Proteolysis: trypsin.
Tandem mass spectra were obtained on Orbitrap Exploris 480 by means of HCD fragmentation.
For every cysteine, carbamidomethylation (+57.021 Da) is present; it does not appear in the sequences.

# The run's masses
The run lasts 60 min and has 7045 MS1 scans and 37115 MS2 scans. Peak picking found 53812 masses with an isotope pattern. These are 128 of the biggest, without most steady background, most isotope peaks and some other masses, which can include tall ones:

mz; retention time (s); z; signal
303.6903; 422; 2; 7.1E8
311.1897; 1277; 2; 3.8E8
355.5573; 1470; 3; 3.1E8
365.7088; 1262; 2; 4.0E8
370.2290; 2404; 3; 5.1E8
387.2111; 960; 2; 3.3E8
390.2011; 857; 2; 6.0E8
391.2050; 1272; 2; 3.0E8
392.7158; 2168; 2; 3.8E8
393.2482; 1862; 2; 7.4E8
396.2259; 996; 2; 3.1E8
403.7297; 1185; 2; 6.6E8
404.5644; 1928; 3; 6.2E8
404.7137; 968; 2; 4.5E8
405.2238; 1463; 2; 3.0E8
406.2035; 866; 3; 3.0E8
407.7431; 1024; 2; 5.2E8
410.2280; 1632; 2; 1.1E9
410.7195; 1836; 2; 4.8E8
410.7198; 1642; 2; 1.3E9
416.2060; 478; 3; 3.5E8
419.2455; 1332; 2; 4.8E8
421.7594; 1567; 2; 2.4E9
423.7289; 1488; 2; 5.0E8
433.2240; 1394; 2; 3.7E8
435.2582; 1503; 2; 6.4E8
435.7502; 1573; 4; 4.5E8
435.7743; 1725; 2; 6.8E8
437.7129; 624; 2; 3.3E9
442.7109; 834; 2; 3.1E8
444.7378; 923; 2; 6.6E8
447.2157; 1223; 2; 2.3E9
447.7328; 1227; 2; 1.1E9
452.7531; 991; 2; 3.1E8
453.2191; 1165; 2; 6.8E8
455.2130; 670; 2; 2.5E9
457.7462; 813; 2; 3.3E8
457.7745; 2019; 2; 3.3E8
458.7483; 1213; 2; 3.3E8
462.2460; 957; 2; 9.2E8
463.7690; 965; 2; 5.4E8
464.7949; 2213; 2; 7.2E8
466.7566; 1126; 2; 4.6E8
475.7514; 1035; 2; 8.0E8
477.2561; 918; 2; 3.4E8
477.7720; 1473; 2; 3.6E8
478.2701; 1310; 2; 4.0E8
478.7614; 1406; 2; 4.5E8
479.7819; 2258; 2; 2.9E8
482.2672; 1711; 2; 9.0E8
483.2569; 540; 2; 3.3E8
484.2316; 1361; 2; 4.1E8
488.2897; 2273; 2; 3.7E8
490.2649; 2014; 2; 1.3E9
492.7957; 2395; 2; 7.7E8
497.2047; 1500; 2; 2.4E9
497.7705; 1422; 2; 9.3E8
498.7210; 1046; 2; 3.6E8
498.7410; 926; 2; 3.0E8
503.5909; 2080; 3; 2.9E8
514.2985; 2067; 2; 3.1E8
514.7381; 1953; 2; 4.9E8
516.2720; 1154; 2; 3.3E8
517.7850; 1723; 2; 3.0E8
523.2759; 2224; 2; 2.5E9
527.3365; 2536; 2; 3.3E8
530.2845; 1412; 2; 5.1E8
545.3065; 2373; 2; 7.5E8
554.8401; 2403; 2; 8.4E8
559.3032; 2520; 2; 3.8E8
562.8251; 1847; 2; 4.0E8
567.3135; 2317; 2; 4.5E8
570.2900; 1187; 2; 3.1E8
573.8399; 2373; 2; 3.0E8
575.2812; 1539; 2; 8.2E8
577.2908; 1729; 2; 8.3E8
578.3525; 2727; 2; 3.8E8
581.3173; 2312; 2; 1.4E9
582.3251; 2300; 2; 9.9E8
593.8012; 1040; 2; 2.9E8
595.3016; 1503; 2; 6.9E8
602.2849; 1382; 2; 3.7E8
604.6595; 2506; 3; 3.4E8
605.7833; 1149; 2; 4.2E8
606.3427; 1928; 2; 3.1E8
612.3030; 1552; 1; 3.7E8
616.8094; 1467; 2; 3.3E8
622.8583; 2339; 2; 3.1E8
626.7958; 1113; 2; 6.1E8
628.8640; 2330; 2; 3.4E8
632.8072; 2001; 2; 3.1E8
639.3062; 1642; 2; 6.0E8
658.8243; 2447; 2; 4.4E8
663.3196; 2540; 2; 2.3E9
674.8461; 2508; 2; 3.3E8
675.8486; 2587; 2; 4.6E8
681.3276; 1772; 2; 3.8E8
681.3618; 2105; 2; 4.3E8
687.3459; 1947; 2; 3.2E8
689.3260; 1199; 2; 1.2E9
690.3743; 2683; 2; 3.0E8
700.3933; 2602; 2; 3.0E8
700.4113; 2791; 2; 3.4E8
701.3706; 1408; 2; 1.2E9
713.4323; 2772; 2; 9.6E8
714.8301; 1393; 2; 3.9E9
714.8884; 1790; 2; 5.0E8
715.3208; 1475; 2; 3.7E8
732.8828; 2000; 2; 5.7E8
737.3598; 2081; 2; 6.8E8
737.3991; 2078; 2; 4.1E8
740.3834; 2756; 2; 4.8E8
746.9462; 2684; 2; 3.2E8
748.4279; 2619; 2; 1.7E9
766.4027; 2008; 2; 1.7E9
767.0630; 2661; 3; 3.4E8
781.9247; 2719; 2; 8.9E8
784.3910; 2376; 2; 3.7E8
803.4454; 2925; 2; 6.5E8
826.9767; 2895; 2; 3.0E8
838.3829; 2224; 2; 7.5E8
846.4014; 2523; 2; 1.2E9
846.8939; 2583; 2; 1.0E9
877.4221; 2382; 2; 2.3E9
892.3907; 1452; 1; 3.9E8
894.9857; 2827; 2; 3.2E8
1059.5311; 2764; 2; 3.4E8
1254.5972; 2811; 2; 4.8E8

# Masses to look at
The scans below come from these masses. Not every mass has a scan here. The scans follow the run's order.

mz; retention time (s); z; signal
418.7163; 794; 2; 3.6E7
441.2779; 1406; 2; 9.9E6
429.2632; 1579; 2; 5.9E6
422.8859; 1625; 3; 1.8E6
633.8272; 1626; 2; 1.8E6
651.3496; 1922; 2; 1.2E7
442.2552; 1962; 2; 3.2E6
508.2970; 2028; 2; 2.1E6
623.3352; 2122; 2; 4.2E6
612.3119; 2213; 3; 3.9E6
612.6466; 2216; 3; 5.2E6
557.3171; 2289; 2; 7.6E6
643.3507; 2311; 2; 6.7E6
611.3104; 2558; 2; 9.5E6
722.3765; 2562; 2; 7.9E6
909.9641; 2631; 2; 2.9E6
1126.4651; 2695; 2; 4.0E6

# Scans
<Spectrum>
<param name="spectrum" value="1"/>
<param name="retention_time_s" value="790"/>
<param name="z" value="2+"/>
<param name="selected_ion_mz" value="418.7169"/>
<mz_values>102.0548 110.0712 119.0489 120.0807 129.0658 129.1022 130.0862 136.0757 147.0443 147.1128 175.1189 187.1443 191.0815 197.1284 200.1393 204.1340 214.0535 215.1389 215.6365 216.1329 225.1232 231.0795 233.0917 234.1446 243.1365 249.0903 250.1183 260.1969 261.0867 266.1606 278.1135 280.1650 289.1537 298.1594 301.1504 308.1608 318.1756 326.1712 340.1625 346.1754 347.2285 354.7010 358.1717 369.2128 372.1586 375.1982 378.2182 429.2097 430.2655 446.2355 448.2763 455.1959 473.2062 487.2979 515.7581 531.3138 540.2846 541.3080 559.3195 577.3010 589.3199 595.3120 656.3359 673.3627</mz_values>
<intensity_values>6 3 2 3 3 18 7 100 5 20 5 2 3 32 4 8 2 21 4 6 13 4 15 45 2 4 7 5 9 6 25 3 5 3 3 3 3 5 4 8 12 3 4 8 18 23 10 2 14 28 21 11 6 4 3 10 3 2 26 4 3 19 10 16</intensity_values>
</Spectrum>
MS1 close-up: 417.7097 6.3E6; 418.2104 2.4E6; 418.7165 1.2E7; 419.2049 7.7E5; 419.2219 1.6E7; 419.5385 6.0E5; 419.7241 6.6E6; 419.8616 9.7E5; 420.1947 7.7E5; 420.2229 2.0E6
Peaks accounted for: internal-AG (129.0658); y1-H2O (129.1022); y1-NH3 (130.0862); Imm-Y (136.0757); y1 (147.1128); y2 (204.1340); a2 (250.1183); b2-NH3 (261.0867); b2 (278.1135); y6(2+) (280.1650); y3-NH3 (301.1504); y3 (318.1756); y4-NH3 (358.1717); y4 (375.1982); y5-NH3 (429.2097); y5 (446.2355); y6 (559.3195); y7-NH3 (656.3359); y7 (673.3627)
Possible sequences:
* YNLAGNGK - almost certain

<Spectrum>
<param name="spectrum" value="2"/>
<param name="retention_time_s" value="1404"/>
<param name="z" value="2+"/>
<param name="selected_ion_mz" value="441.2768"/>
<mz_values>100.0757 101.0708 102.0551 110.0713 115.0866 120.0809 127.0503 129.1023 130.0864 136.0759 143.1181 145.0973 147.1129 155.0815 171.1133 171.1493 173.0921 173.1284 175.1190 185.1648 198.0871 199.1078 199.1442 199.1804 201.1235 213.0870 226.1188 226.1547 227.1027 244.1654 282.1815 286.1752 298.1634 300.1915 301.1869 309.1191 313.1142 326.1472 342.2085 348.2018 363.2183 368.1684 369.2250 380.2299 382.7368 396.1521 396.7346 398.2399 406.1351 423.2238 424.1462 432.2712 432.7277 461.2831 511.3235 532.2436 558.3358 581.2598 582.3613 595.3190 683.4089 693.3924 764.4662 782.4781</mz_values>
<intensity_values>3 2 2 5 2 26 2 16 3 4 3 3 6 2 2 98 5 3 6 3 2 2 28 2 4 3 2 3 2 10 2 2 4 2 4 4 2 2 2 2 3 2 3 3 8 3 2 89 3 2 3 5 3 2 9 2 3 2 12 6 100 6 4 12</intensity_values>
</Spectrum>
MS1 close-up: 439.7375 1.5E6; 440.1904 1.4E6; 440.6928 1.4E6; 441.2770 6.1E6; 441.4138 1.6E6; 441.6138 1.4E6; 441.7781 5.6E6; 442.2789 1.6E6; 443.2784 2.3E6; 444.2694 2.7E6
Peaks accounted for: y1-H2O (129.1023); y1-NH3 (130.0864); internal-TA-CO (145.0973); y1 (147.1129); internal-PG (155.0815); a2 (171.1493); internal-TA (173.0921); internal-VT-CO (173.1284); b2 (199.1442); internal-VT (201.1235); y2-H2O (226.1547); y2 (244.1654); b3-H2O (282.1815); internal-TAI (286.1752); b3 (300.1915); y3 (301.1869); y7(2+) (342.2085); y4-H2O (380.2299); y8-H2O(2+) (382.7368); y4 (398.2399); p-H2O(2+) (432.2712); y5 (511.3235); y6 (582.3613); y7 (683.4089); y8-H2O (764.4662); y8 (782.4781)
Possible sequences:
* VVTAIPGPK - almost certain

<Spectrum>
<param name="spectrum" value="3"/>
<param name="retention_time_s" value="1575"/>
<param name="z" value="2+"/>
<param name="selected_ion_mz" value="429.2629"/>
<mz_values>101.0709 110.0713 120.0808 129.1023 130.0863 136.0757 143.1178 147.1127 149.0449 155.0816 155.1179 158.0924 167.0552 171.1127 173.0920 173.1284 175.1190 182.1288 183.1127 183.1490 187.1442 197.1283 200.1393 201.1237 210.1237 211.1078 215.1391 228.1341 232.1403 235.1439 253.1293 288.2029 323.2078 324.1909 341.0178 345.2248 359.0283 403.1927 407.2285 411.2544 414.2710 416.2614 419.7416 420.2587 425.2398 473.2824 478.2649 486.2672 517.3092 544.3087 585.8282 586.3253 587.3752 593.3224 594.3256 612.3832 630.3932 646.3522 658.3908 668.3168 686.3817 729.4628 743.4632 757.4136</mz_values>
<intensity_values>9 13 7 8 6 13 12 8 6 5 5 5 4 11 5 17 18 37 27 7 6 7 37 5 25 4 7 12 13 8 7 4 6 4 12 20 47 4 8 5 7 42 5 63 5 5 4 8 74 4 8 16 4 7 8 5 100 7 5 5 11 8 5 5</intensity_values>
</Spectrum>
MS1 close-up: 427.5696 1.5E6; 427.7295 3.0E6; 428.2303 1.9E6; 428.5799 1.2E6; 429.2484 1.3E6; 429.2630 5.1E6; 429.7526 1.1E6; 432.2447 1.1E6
Peaks accounted for: a1 (101.0709); internal-LG-CO (143.1178); internal-TA-H2O (155.0816); y1-NH3 (158.0924); internal-LG (171.1127); internal-TA (173.0920); y1 (175.1190); internal-LT-CO (187.1442); internal-LT-H2O (197.1283); a2 (200.1393); b2-H2O (210.1237); b2-NH3 (211.1078); internal-LT (215.1391); b2 (228.1341); y2 (232.1403); b3-H2O (323.2078); b3-NH3 (324.1909); y3 (345.2248); y4 (416.2614); p-H2O(2+) (420.2587); b4-NH3 (425.2398); y5 (517.3092); y6-H2O (612.3832); y6 (630.3932); y7 (729.4628)
Possible sequences:
* QVLTALGR - almost certain

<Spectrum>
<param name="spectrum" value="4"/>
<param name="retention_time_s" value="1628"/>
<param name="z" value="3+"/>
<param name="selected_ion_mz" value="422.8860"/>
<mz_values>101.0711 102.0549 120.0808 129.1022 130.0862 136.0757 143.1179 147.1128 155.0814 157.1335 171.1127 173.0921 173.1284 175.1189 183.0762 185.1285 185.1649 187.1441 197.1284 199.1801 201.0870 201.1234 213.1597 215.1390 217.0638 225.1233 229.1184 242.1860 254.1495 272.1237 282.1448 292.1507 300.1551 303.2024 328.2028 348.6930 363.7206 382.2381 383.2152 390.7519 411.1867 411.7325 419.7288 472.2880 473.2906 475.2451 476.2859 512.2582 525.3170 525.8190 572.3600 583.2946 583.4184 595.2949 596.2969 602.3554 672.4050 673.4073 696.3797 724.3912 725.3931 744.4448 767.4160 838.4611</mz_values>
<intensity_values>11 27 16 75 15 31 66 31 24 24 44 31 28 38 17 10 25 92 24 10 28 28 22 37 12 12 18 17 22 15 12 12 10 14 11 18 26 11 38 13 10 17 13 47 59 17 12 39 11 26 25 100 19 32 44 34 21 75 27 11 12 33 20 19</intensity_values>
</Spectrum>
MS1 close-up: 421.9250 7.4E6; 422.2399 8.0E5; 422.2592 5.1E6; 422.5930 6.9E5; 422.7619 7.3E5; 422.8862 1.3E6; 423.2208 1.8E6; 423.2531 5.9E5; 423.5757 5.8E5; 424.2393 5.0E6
Peaks accounted for: a1 (102.0549); a2 (173.0921); y1 (175.1189); b2-H2O (183.0762); b2 (201.0870); internal-EAA (272.1237); b3-H2O (282.1448); y5(2+) (292.1507); b3 (300.1551); y6(2+) (348.6930); y3 (383.2152); b4-H2O (411.1867); y8(2+) (419.7288); y9-H2O(2+) (475.2451); y4 (512.2582); y5 (583.2946); y6 (696.3797); y7 (767.4160); y8 (838.4611)
Possible sequences:
* EAVEAAIAEAHR - almost certain

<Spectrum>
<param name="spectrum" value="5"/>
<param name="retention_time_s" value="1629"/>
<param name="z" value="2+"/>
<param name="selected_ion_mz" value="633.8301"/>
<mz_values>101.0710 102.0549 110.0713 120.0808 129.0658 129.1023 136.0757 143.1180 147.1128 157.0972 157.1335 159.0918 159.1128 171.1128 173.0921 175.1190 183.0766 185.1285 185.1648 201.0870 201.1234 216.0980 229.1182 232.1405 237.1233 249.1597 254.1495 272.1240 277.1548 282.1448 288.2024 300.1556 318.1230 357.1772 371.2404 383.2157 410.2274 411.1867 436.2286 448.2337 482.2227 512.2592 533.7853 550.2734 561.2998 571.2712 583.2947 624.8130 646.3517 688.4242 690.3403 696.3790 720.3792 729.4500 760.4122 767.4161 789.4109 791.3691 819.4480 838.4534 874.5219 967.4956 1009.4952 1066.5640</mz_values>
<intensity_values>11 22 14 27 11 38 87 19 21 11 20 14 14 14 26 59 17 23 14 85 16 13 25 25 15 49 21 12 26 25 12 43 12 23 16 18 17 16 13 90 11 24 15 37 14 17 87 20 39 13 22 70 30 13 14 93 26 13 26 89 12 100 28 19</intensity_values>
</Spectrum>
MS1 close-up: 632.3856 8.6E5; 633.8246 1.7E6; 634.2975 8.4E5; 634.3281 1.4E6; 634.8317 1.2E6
The same neutral mass as scan 4, at another charge and at about the same time. The peaks in common include scan 4's b3, y1, y3, y4, y5, y6, y7 and y8.
Peaks accounted for: a1 (102.0549); Imm-H (110.0713); internal-AV-CO (143.1180); internal-AI-CO (157.1335); internal-AV (171.1128); a2 (173.0921); y1 (175.1190); b2-H2O (183.0766); internal-AI (185.1285); b2 (201.0870); internal-VE-CO (201.1234); internal-VE (229.1182); internal-EAA (272.1240); b3-H2O (282.1448); b3 (300.1556); y3 (383.2157); b4-H2O (411.1867); b5-H2O (482.2227); y4 (512.2592); y10(2+) (533.7853); b6 (571.2712); y5 (583.2947); y6 (696.3790); y7 (767.4161); y8 (838.4534); y9 (967.4956); y10 (1066.5640)
Possible sequences:
* EAVEAAIAEAHR - highly likely

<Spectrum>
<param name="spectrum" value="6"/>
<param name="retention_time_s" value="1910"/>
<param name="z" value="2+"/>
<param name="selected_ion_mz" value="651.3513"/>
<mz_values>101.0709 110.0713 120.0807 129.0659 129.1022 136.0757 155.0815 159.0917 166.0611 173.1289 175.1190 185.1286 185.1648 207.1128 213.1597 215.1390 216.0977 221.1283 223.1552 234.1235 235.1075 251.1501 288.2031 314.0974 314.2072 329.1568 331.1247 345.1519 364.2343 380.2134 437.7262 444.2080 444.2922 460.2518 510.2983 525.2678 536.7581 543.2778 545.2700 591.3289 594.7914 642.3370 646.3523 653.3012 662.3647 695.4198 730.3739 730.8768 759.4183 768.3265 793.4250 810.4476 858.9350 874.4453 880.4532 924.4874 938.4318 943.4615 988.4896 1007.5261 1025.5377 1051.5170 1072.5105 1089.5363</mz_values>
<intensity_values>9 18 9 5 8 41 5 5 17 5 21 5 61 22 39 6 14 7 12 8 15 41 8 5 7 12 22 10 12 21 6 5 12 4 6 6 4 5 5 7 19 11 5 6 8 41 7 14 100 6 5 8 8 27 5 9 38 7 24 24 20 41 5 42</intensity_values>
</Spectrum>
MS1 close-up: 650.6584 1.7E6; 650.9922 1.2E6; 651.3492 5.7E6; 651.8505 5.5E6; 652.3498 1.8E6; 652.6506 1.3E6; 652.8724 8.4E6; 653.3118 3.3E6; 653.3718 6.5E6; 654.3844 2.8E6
Peaks accounted for: y1 (175.1190); a2 (185.1648); b2 (213.1597); internal-LT (215.1390); internal-TN (216.0977); y2 (288.2031); b3 (314.2072); internal-TND (331.1247); y7(2+) (380.2134); y8(2+) (437.7262); internal-LTND (444.2080); y4 (444.2922); b5-H2O (525.2678); y10-NH3(2+) (536.7581); b5 (543.2778); y10(2+) (545.2700); y5 (591.3289); p-H2O(2+) (642.3370); y6 (662.3647); y7-CH4SO (695.4198); y7 (759.4183); y8-CH4SO (810.4476); y8 (874.4453); y9-CH4SO (924.4874); y9 (988.4896); y10-CH4SO (1025.5377); y10-NH3 (1072.5105); y10 (1089.5363)
Possible sequences:
* VLTNDPAM[+15.9949]GVLR - highly likely

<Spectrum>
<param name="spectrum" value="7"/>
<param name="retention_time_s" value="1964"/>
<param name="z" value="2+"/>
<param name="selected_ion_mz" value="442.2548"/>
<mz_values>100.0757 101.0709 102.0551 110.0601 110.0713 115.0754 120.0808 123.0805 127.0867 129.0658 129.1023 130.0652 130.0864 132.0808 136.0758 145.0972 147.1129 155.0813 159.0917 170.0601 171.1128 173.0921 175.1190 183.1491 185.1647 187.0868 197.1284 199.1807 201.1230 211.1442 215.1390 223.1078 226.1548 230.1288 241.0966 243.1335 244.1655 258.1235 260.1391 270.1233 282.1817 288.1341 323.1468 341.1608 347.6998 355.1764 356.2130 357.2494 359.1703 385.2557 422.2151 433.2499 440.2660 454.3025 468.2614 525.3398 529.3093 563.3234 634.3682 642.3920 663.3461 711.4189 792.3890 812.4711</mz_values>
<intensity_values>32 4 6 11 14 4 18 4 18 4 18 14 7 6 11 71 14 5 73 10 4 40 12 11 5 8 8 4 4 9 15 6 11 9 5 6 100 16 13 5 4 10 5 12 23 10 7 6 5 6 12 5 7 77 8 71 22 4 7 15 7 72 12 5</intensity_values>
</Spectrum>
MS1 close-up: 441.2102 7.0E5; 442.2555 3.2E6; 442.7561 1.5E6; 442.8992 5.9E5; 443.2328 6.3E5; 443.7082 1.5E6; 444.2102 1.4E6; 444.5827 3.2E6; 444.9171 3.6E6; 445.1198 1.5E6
Peaks accounted for: y1-H2O (129.1023); y1-NH3 (130.0864); a2 (145.0972); y1 (147.1129); b2-H2O (155.0813); Imm-W (159.0917); b2 (173.0921); internal-PL-CO (183.1491); internal-PL (211.1442); y2-H2O (226.1548); internal-WA-CO (230.1288); y2 (244.1655); internal-WA (258.1235); internal-TW-CO (260.1391); internal-TW-H2O (270.1233); internal-APL (282.1817); internal-TW (288.1341); b3-H2O (341.1608); y6-NH3(2+) (347.6998); internal-WAP (355.1764); y6(2+) (356.2130); y3 (357.2494); b3 (359.1703); p-H2O(2+) (433.2499); y4 (454.3025); internal-WAPL (468.2614); y5 (525.3398); y6 (711.4189); y7 (812.4711)
Possible sequences:
* ATWAPLPK - almost certain

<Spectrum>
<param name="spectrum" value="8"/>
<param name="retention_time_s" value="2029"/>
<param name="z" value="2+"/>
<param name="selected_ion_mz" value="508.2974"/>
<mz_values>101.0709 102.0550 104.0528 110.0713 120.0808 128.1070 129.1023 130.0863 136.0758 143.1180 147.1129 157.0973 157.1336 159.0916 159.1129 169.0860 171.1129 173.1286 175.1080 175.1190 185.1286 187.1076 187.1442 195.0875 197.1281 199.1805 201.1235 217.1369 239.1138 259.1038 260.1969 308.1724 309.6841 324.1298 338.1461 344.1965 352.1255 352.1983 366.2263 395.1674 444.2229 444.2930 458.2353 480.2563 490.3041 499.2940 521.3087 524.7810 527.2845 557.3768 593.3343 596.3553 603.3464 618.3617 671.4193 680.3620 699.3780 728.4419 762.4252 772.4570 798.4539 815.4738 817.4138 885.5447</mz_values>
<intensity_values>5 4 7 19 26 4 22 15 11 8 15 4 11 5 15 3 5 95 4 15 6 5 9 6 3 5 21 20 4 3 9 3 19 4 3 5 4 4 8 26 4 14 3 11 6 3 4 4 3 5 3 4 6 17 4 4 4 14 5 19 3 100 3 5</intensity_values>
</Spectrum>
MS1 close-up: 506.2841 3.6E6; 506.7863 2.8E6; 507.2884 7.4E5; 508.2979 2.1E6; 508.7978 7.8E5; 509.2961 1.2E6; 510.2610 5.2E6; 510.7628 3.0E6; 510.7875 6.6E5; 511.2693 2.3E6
Peaks accounted for: a2 (173.1286); y1 (175.1190); b2 (201.1235); internal-SGN (259.1038); y4 (444.2930); p-H2O(2+) (499.2940); y5 (557.3768); y6 (671.4193); y7 (728.4419); y8-NH3 (798.4539); y8 (815.4738)
Possible sequences:
* SISGNLGLVR - almost certain

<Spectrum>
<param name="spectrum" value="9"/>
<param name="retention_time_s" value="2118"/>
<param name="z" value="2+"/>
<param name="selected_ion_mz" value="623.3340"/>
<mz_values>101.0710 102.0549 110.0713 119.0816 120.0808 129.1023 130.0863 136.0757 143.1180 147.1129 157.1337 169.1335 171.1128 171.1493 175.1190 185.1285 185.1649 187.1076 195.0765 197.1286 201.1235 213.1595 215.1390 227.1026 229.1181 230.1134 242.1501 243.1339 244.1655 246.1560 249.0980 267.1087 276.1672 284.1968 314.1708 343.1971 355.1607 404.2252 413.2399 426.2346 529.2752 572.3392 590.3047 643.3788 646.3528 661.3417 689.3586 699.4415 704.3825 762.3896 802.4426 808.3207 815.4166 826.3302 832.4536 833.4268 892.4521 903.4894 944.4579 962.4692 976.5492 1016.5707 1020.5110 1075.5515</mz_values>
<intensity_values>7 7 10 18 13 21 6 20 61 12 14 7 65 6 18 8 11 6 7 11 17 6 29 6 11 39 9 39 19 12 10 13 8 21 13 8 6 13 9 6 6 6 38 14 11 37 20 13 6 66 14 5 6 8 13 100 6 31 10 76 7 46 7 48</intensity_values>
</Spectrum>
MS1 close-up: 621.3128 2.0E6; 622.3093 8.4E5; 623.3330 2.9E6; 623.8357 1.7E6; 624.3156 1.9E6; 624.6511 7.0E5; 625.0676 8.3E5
Peaks accounted for: Imm-Q (101.0710); Imm-E (102.0549); a2 (143.1180); b2 (171.1128); y1 (175.1190); internal-VL-CO (185.1649); internal-VL (213.1595); internal-LE-CO (215.1390); internal-QT (230.1134); internal-LE (243.1339); y2 (276.1672); b3 (284.1968); internal-LEA (314.1708); y3 (404.2252); b4 (413.2399); y9-H2O(2+) (529.2752); y4 (590.3047); y5 (661.3417); y6 (762.3896); y7-H2O (815.4166); y7 (833.4268); y8-H2O (944.4579); y8 (962.4692); y9 (1075.5515)
Possible sequences:
* AVLEATAWQTR - almost certain

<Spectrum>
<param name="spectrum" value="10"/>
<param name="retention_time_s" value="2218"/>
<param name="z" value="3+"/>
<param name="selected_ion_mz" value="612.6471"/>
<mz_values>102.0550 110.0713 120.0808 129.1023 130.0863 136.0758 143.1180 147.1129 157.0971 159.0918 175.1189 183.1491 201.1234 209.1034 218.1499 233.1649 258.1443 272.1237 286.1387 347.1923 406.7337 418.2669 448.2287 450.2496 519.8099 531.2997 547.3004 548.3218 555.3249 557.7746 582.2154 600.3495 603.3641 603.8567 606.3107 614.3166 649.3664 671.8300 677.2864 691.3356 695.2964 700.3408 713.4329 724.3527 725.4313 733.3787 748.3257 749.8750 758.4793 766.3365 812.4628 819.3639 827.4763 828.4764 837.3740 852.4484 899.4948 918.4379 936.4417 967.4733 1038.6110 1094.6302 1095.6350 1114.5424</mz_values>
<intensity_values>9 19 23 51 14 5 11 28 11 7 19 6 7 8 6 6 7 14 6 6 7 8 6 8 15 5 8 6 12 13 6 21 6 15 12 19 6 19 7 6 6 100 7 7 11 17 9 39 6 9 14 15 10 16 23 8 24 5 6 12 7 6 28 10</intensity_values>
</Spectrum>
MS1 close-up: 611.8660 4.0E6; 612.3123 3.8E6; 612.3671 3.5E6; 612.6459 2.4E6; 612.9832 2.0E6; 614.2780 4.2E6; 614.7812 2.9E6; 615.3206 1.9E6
Peaks accounted for: a1 (102.0550); Imm-H (110.0713); y1-H2O (129.1023); y1-NH3 (130.0863); y1 (147.1129); y2-NH3 (201.1234); y2 (218.1499); internal-AVS (258.1443); y8(2+) (406.7337); y4 (418.2669); y9(2+) (450.2496); y5 (555.3249); b5 (582.2154); p-H2O(3+) (606.3107); b6-H2O (677.2864); b6 (695.2964); y7 (725.4313); b7-H2O (748.3257); b7 (766.3365); y8 (812.4628); b8-H2O (819.3639); b8 (837.3740); y9 (899.4948); b9-H2O (918.4379); b9 (936.4417)
Possible sequences:
* EDAEHLAAVSSGLHSLAK isolated at M+1 - almost certain

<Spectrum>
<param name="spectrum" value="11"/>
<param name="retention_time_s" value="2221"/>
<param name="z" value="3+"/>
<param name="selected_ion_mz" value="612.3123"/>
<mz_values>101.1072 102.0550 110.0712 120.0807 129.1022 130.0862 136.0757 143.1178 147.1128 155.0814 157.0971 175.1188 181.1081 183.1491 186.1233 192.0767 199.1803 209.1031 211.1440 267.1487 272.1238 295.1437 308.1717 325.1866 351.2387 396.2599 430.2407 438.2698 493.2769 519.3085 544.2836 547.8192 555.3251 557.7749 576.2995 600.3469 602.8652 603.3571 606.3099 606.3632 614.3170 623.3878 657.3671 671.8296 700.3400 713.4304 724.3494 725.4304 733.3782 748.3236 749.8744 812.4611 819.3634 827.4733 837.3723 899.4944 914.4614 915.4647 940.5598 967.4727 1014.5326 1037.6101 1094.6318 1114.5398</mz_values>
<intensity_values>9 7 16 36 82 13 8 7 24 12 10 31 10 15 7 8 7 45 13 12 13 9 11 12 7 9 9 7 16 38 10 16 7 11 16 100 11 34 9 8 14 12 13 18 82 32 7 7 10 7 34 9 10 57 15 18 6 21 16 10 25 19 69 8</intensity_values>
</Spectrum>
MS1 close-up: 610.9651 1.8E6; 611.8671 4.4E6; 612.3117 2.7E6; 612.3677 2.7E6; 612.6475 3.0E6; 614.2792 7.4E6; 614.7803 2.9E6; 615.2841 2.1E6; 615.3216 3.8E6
Peaks accounted for: Imm-K (101.1072); a1 (102.0550); Imm-H (110.0712); y1-H2O (129.1022); y1-NH3 (130.0862); y1 (147.1128); y5 (555.3251); p-H2O(3+) (606.3099); b14-H2O(2+) (700.3400); y7 (725.4304); b7-H2O (748.3236); y8 (812.4611); b8-H2O (819.3634); b8 (837.3723); y9 (899.4944)
Possible sequences:
* EDAEHLAAVSSGLHSLAK - highly likely
Likely co-fragmented peptide: KGPLNLPNLTR, 2+, precursor 611.87. Ions: y1 (175.1188); b2 (186.1233); b4 (396.2599); y5 (600.3469); b6 (623.3878); y6 (713.4304); y7 (827.4733); y8 (940.5598); y9 (1037.6101); y10 (1094.6318)

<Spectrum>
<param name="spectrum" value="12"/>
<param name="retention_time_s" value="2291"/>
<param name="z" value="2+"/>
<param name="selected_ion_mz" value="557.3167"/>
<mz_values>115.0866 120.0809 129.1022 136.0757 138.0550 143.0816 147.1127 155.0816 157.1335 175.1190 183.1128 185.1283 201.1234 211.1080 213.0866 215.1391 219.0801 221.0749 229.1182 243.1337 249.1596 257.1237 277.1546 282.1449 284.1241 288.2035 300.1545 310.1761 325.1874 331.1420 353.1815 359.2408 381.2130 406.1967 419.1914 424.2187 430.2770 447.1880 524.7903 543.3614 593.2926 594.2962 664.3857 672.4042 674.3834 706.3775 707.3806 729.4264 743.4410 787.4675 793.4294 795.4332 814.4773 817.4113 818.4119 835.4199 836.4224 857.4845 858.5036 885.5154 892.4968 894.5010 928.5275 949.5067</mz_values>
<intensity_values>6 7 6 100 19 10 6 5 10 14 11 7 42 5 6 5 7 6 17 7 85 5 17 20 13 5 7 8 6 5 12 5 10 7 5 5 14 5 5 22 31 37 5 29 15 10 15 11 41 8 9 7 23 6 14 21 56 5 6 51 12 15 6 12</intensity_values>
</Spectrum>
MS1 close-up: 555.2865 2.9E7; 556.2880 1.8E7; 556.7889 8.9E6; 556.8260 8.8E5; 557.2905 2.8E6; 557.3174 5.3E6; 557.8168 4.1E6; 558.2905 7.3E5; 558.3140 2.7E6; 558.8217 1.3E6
Peaks accounted for: y1 (175.1190); a2 (201.1234); b2-H2O (211.1080); b2 (229.1182); b3-H2O (282.1449); y2 (288.2035); b3 (300.1545); b4-H2O (353.1815); b5-H2O (424.2187); y6 (672.4042); y7 (743.4410); y8 (814.4773); y9 (885.5154)
Possible sequences:
* EVAAAALAELR - more likely than not
Likely co-fragmented peptide: YIELPDAYK, 2+, precursor 556.29. Ions: y1 (147.1127); b2 (277.1546); y2 (310.1761); y3 (381.2130); b3 (406.1967); y5 (593.2926); y6 (706.3775); y7 (835.4199)

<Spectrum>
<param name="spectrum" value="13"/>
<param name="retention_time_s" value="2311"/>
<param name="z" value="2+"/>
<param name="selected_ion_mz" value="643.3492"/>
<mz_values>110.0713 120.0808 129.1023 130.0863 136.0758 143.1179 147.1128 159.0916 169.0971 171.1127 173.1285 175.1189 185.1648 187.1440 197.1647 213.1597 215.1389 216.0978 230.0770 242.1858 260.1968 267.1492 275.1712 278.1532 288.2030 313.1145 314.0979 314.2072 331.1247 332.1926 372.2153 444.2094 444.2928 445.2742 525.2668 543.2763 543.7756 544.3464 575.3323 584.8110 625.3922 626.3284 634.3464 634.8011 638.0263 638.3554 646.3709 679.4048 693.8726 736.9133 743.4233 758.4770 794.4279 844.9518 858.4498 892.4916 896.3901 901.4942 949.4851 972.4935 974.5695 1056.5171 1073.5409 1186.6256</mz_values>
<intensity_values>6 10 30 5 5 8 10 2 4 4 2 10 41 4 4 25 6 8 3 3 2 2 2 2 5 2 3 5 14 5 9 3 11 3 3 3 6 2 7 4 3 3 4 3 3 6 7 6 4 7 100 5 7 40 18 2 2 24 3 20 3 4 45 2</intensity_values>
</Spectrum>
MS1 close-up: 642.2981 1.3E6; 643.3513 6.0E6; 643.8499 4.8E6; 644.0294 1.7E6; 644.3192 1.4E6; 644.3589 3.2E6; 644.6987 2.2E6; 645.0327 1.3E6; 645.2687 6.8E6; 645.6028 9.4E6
Against scan 6, this peptide measures about 16.00 Da lighter. Shared peaks include scan 6's b2, b3, b5, y1, y2 and y4. Moved by the same mass, divided by the ion's charge: scan 6's y5 to 575.3323, y6 to 646.3709, y7 to 743.4233, y7(2+) to 372.2153, y8 to 858.4498.
Peaks accounted for: internal-PA (169.0971); y1 (175.1189); a2 (185.1648); internal-LT-CO (187.1440); b2 (213.1597); internal-LT (215.1389); internal-TN (216.0978); internal-ND (230.0770); y2 (288.2030); internal-TND-H2O (313.1145); b3 (314.2072); internal-TND (331.1247); y7(2+) (372.2153); internal-LTND (444.2094); y4 (444.2928); b5-H2O (525.2668); b5 (543.2763); y5 (575.3323); y11-H2O(2+) (584.8110); p-H2O(2+) (634.3464); y6 (646.3709); y7 (743.4233); y8 (858.4498); y9 (972.4935); y10-NH3 (1056.5171); y10 (1073.5409); y11 (1186.6256)
Possible sequences:
* VLTNDPAMGVLR - almost certain

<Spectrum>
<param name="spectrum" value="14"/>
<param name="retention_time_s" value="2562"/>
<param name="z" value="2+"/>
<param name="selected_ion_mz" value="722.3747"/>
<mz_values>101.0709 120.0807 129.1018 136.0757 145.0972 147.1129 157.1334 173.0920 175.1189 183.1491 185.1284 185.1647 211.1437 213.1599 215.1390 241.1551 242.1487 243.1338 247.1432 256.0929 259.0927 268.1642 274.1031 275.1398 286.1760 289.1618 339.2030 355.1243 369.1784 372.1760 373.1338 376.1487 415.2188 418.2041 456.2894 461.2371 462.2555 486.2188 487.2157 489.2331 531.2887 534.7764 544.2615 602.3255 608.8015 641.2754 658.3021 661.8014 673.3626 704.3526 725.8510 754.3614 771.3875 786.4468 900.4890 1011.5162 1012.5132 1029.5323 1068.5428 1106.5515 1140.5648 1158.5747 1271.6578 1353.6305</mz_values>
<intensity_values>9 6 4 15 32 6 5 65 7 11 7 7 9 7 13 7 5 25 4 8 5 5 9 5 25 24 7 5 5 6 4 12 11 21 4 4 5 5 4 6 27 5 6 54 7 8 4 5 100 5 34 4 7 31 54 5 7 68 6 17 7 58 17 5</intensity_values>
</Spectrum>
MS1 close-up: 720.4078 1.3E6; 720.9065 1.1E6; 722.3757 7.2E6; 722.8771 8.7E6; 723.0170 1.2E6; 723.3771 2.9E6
Peaks accounted for: a2 (145.0972); internal-AL-CO (157.1334); b2 (173.0920); y1 (175.1189); internal-AL (185.1284); internal-LE-CO (215.1390); internal-LE (243.1338); internal-EE (259.0927); b3-H2O (268.1642); b3 (286.1760); y3 (289.1618); internal-EEN-H2O (355.1243); internal-LEE (372.1760); internal-EEN (373.1338); b4 (415.2188); y4 (418.2041); internal-LEEN (486.2188); y5 (531.2887); b5 (544.2615); y6 (602.3255); b6-NH3 (641.2754); b6 (658.3021); y7 (673.3626); b7-NH3 (754.3614); b7 (771.3875); y8 (786.4468); y9 (900.4890); y10-H2O (1011.5162); y10-NH3 (1012.5132); y10 (1029.5323); y11-H2O (1140.5648); y11 (1158.5747); y12 (1271.6578)
Possible sequences:
* TALEENLAALEGGR - almost certain

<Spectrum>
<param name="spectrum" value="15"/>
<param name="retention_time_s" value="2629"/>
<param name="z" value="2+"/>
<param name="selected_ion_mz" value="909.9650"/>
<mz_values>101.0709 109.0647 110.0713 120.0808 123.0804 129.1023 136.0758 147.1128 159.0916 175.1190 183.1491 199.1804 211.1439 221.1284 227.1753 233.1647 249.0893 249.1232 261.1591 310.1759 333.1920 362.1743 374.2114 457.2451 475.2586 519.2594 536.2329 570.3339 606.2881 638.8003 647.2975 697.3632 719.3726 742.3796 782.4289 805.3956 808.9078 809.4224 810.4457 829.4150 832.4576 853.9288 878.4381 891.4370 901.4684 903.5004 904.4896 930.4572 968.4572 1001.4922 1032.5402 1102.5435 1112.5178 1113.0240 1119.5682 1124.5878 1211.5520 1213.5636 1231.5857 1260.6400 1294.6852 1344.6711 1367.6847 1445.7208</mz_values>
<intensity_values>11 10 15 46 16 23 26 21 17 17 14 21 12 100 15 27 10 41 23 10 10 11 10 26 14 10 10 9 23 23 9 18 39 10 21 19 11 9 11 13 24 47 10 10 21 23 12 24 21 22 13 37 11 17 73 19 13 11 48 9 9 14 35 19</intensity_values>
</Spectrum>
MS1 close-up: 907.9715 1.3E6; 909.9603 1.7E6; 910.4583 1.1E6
Peaks accounted for: Imm-F (120.0808); y1-H2O (129.1023); Imm-Y (136.0758); y1 (147.1128); a2 (199.1804); b2 (227.1753); y2 (310.1759); internal-LM[+15.9949]T (362.1743); b3 (374.2114); y3 (457.2451); b4 (475.2586); b5-H2O (570.3339); y6 (742.3796); y7 (829.4150); y8 (930.4572); y9 (1001.4922); y10 (1102.5435); y11 (1231.5857); y12 (1344.6711); y13 (1445.7208)
Possible sequences:
* LLM[+15.9949]TLETATSGEVFYK - almost certain

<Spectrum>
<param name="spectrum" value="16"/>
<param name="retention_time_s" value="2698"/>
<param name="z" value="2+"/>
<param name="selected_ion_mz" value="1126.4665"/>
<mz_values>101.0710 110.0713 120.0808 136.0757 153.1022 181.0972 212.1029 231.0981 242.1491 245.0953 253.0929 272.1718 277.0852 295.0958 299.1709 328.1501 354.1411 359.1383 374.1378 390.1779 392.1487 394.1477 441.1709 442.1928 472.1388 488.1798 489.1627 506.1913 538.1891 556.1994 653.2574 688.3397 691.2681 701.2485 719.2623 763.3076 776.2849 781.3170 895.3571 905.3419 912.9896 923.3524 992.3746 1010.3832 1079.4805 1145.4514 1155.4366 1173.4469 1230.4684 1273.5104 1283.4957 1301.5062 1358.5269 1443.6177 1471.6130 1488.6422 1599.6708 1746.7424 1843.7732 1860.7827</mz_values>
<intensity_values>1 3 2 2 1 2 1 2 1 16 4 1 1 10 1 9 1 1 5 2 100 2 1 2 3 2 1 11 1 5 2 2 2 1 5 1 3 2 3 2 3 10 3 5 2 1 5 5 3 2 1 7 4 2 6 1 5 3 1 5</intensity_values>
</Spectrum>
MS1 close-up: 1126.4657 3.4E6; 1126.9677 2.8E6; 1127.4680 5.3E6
Peaks accounted for: Imm-Q (101.0710); Imm-H (110.0713); Imm-F (120.0808); Imm-Y (136.0757); internal-NP (212.1029); y2-CH4SO (231.0981); internal-LQ (242.1491); internal-PM[+15.9949] (245.0953); b2 (253.0929); y2-H2O (277.0852); y2 (295.0958); internal-GLQ (299.1709); y3-CH4SO (328.1501); b3 (354.1411); internal-NPM[+15.9949] (359.1383); y3-H2O (374.1378); internal-QFN (390.1779); y3 (392.1487); b4 (441.1709); y4-CH4SO (442.1928); y4-H2O (488.1798); y4-NH3 (489.1627); y4 (506.1913); b5-H2O (538.1891); b5 (556.1994); y5 (653.2574); a6 (691.2681); b6-H2O (701.2485); b6 (719.2623); y6-H2O (763.3076); b7 (776.2849); y6 (781.3170); a8 (895.3571); b8-H2O (905.3419); b8 (923.3524); b9-H2O (992.3746); b9 (1010.3832); y10 (1079.4805); a10 (1145.4514); b10-H2O (1155.4366); b10 (1173.4469); b11 (1230.4684); a12 (1273.5104); b12-H2O (1283.4957); b12 (1301.5062); b13 (1358.5269); a14 (1443.6177); b14 (1471.6130); b15 (1599.6708); b16 (1746.7424); b17 (1860.7827)
Possible sequences:
* HDTSDYGFSYGAGLQFNPM[+15.9949]E - almost certain

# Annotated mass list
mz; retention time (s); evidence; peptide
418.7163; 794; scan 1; YNLAGNGK
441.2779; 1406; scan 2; VVTAIPGPK
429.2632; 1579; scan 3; QVLTALGR
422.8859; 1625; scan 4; EAVEAAIAEAHR
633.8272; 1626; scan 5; EAVEAAIAEAHR
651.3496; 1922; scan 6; VLTNDPAM[+15.9949]GVLR
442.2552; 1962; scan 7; ATWAPLPK
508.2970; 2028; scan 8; SISGNLGLVR
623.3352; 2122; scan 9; AVLEATAWQTR
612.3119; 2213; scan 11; EDAEHLAAVSSGLHSLAK
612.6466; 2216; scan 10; EDAEHLAAVSSGLHSLAK isolated at M+1
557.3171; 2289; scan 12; EVAAAALAELR (uncertain)
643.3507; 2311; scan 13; VLTNDPAMGVLR
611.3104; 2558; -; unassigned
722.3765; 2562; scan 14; TALEENLAALEGGR
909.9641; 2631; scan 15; LLM[+15.9949]TLETATSGEVFYK
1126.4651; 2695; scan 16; HDTSDYGFSYGAGLQFNPM[+15.9949]E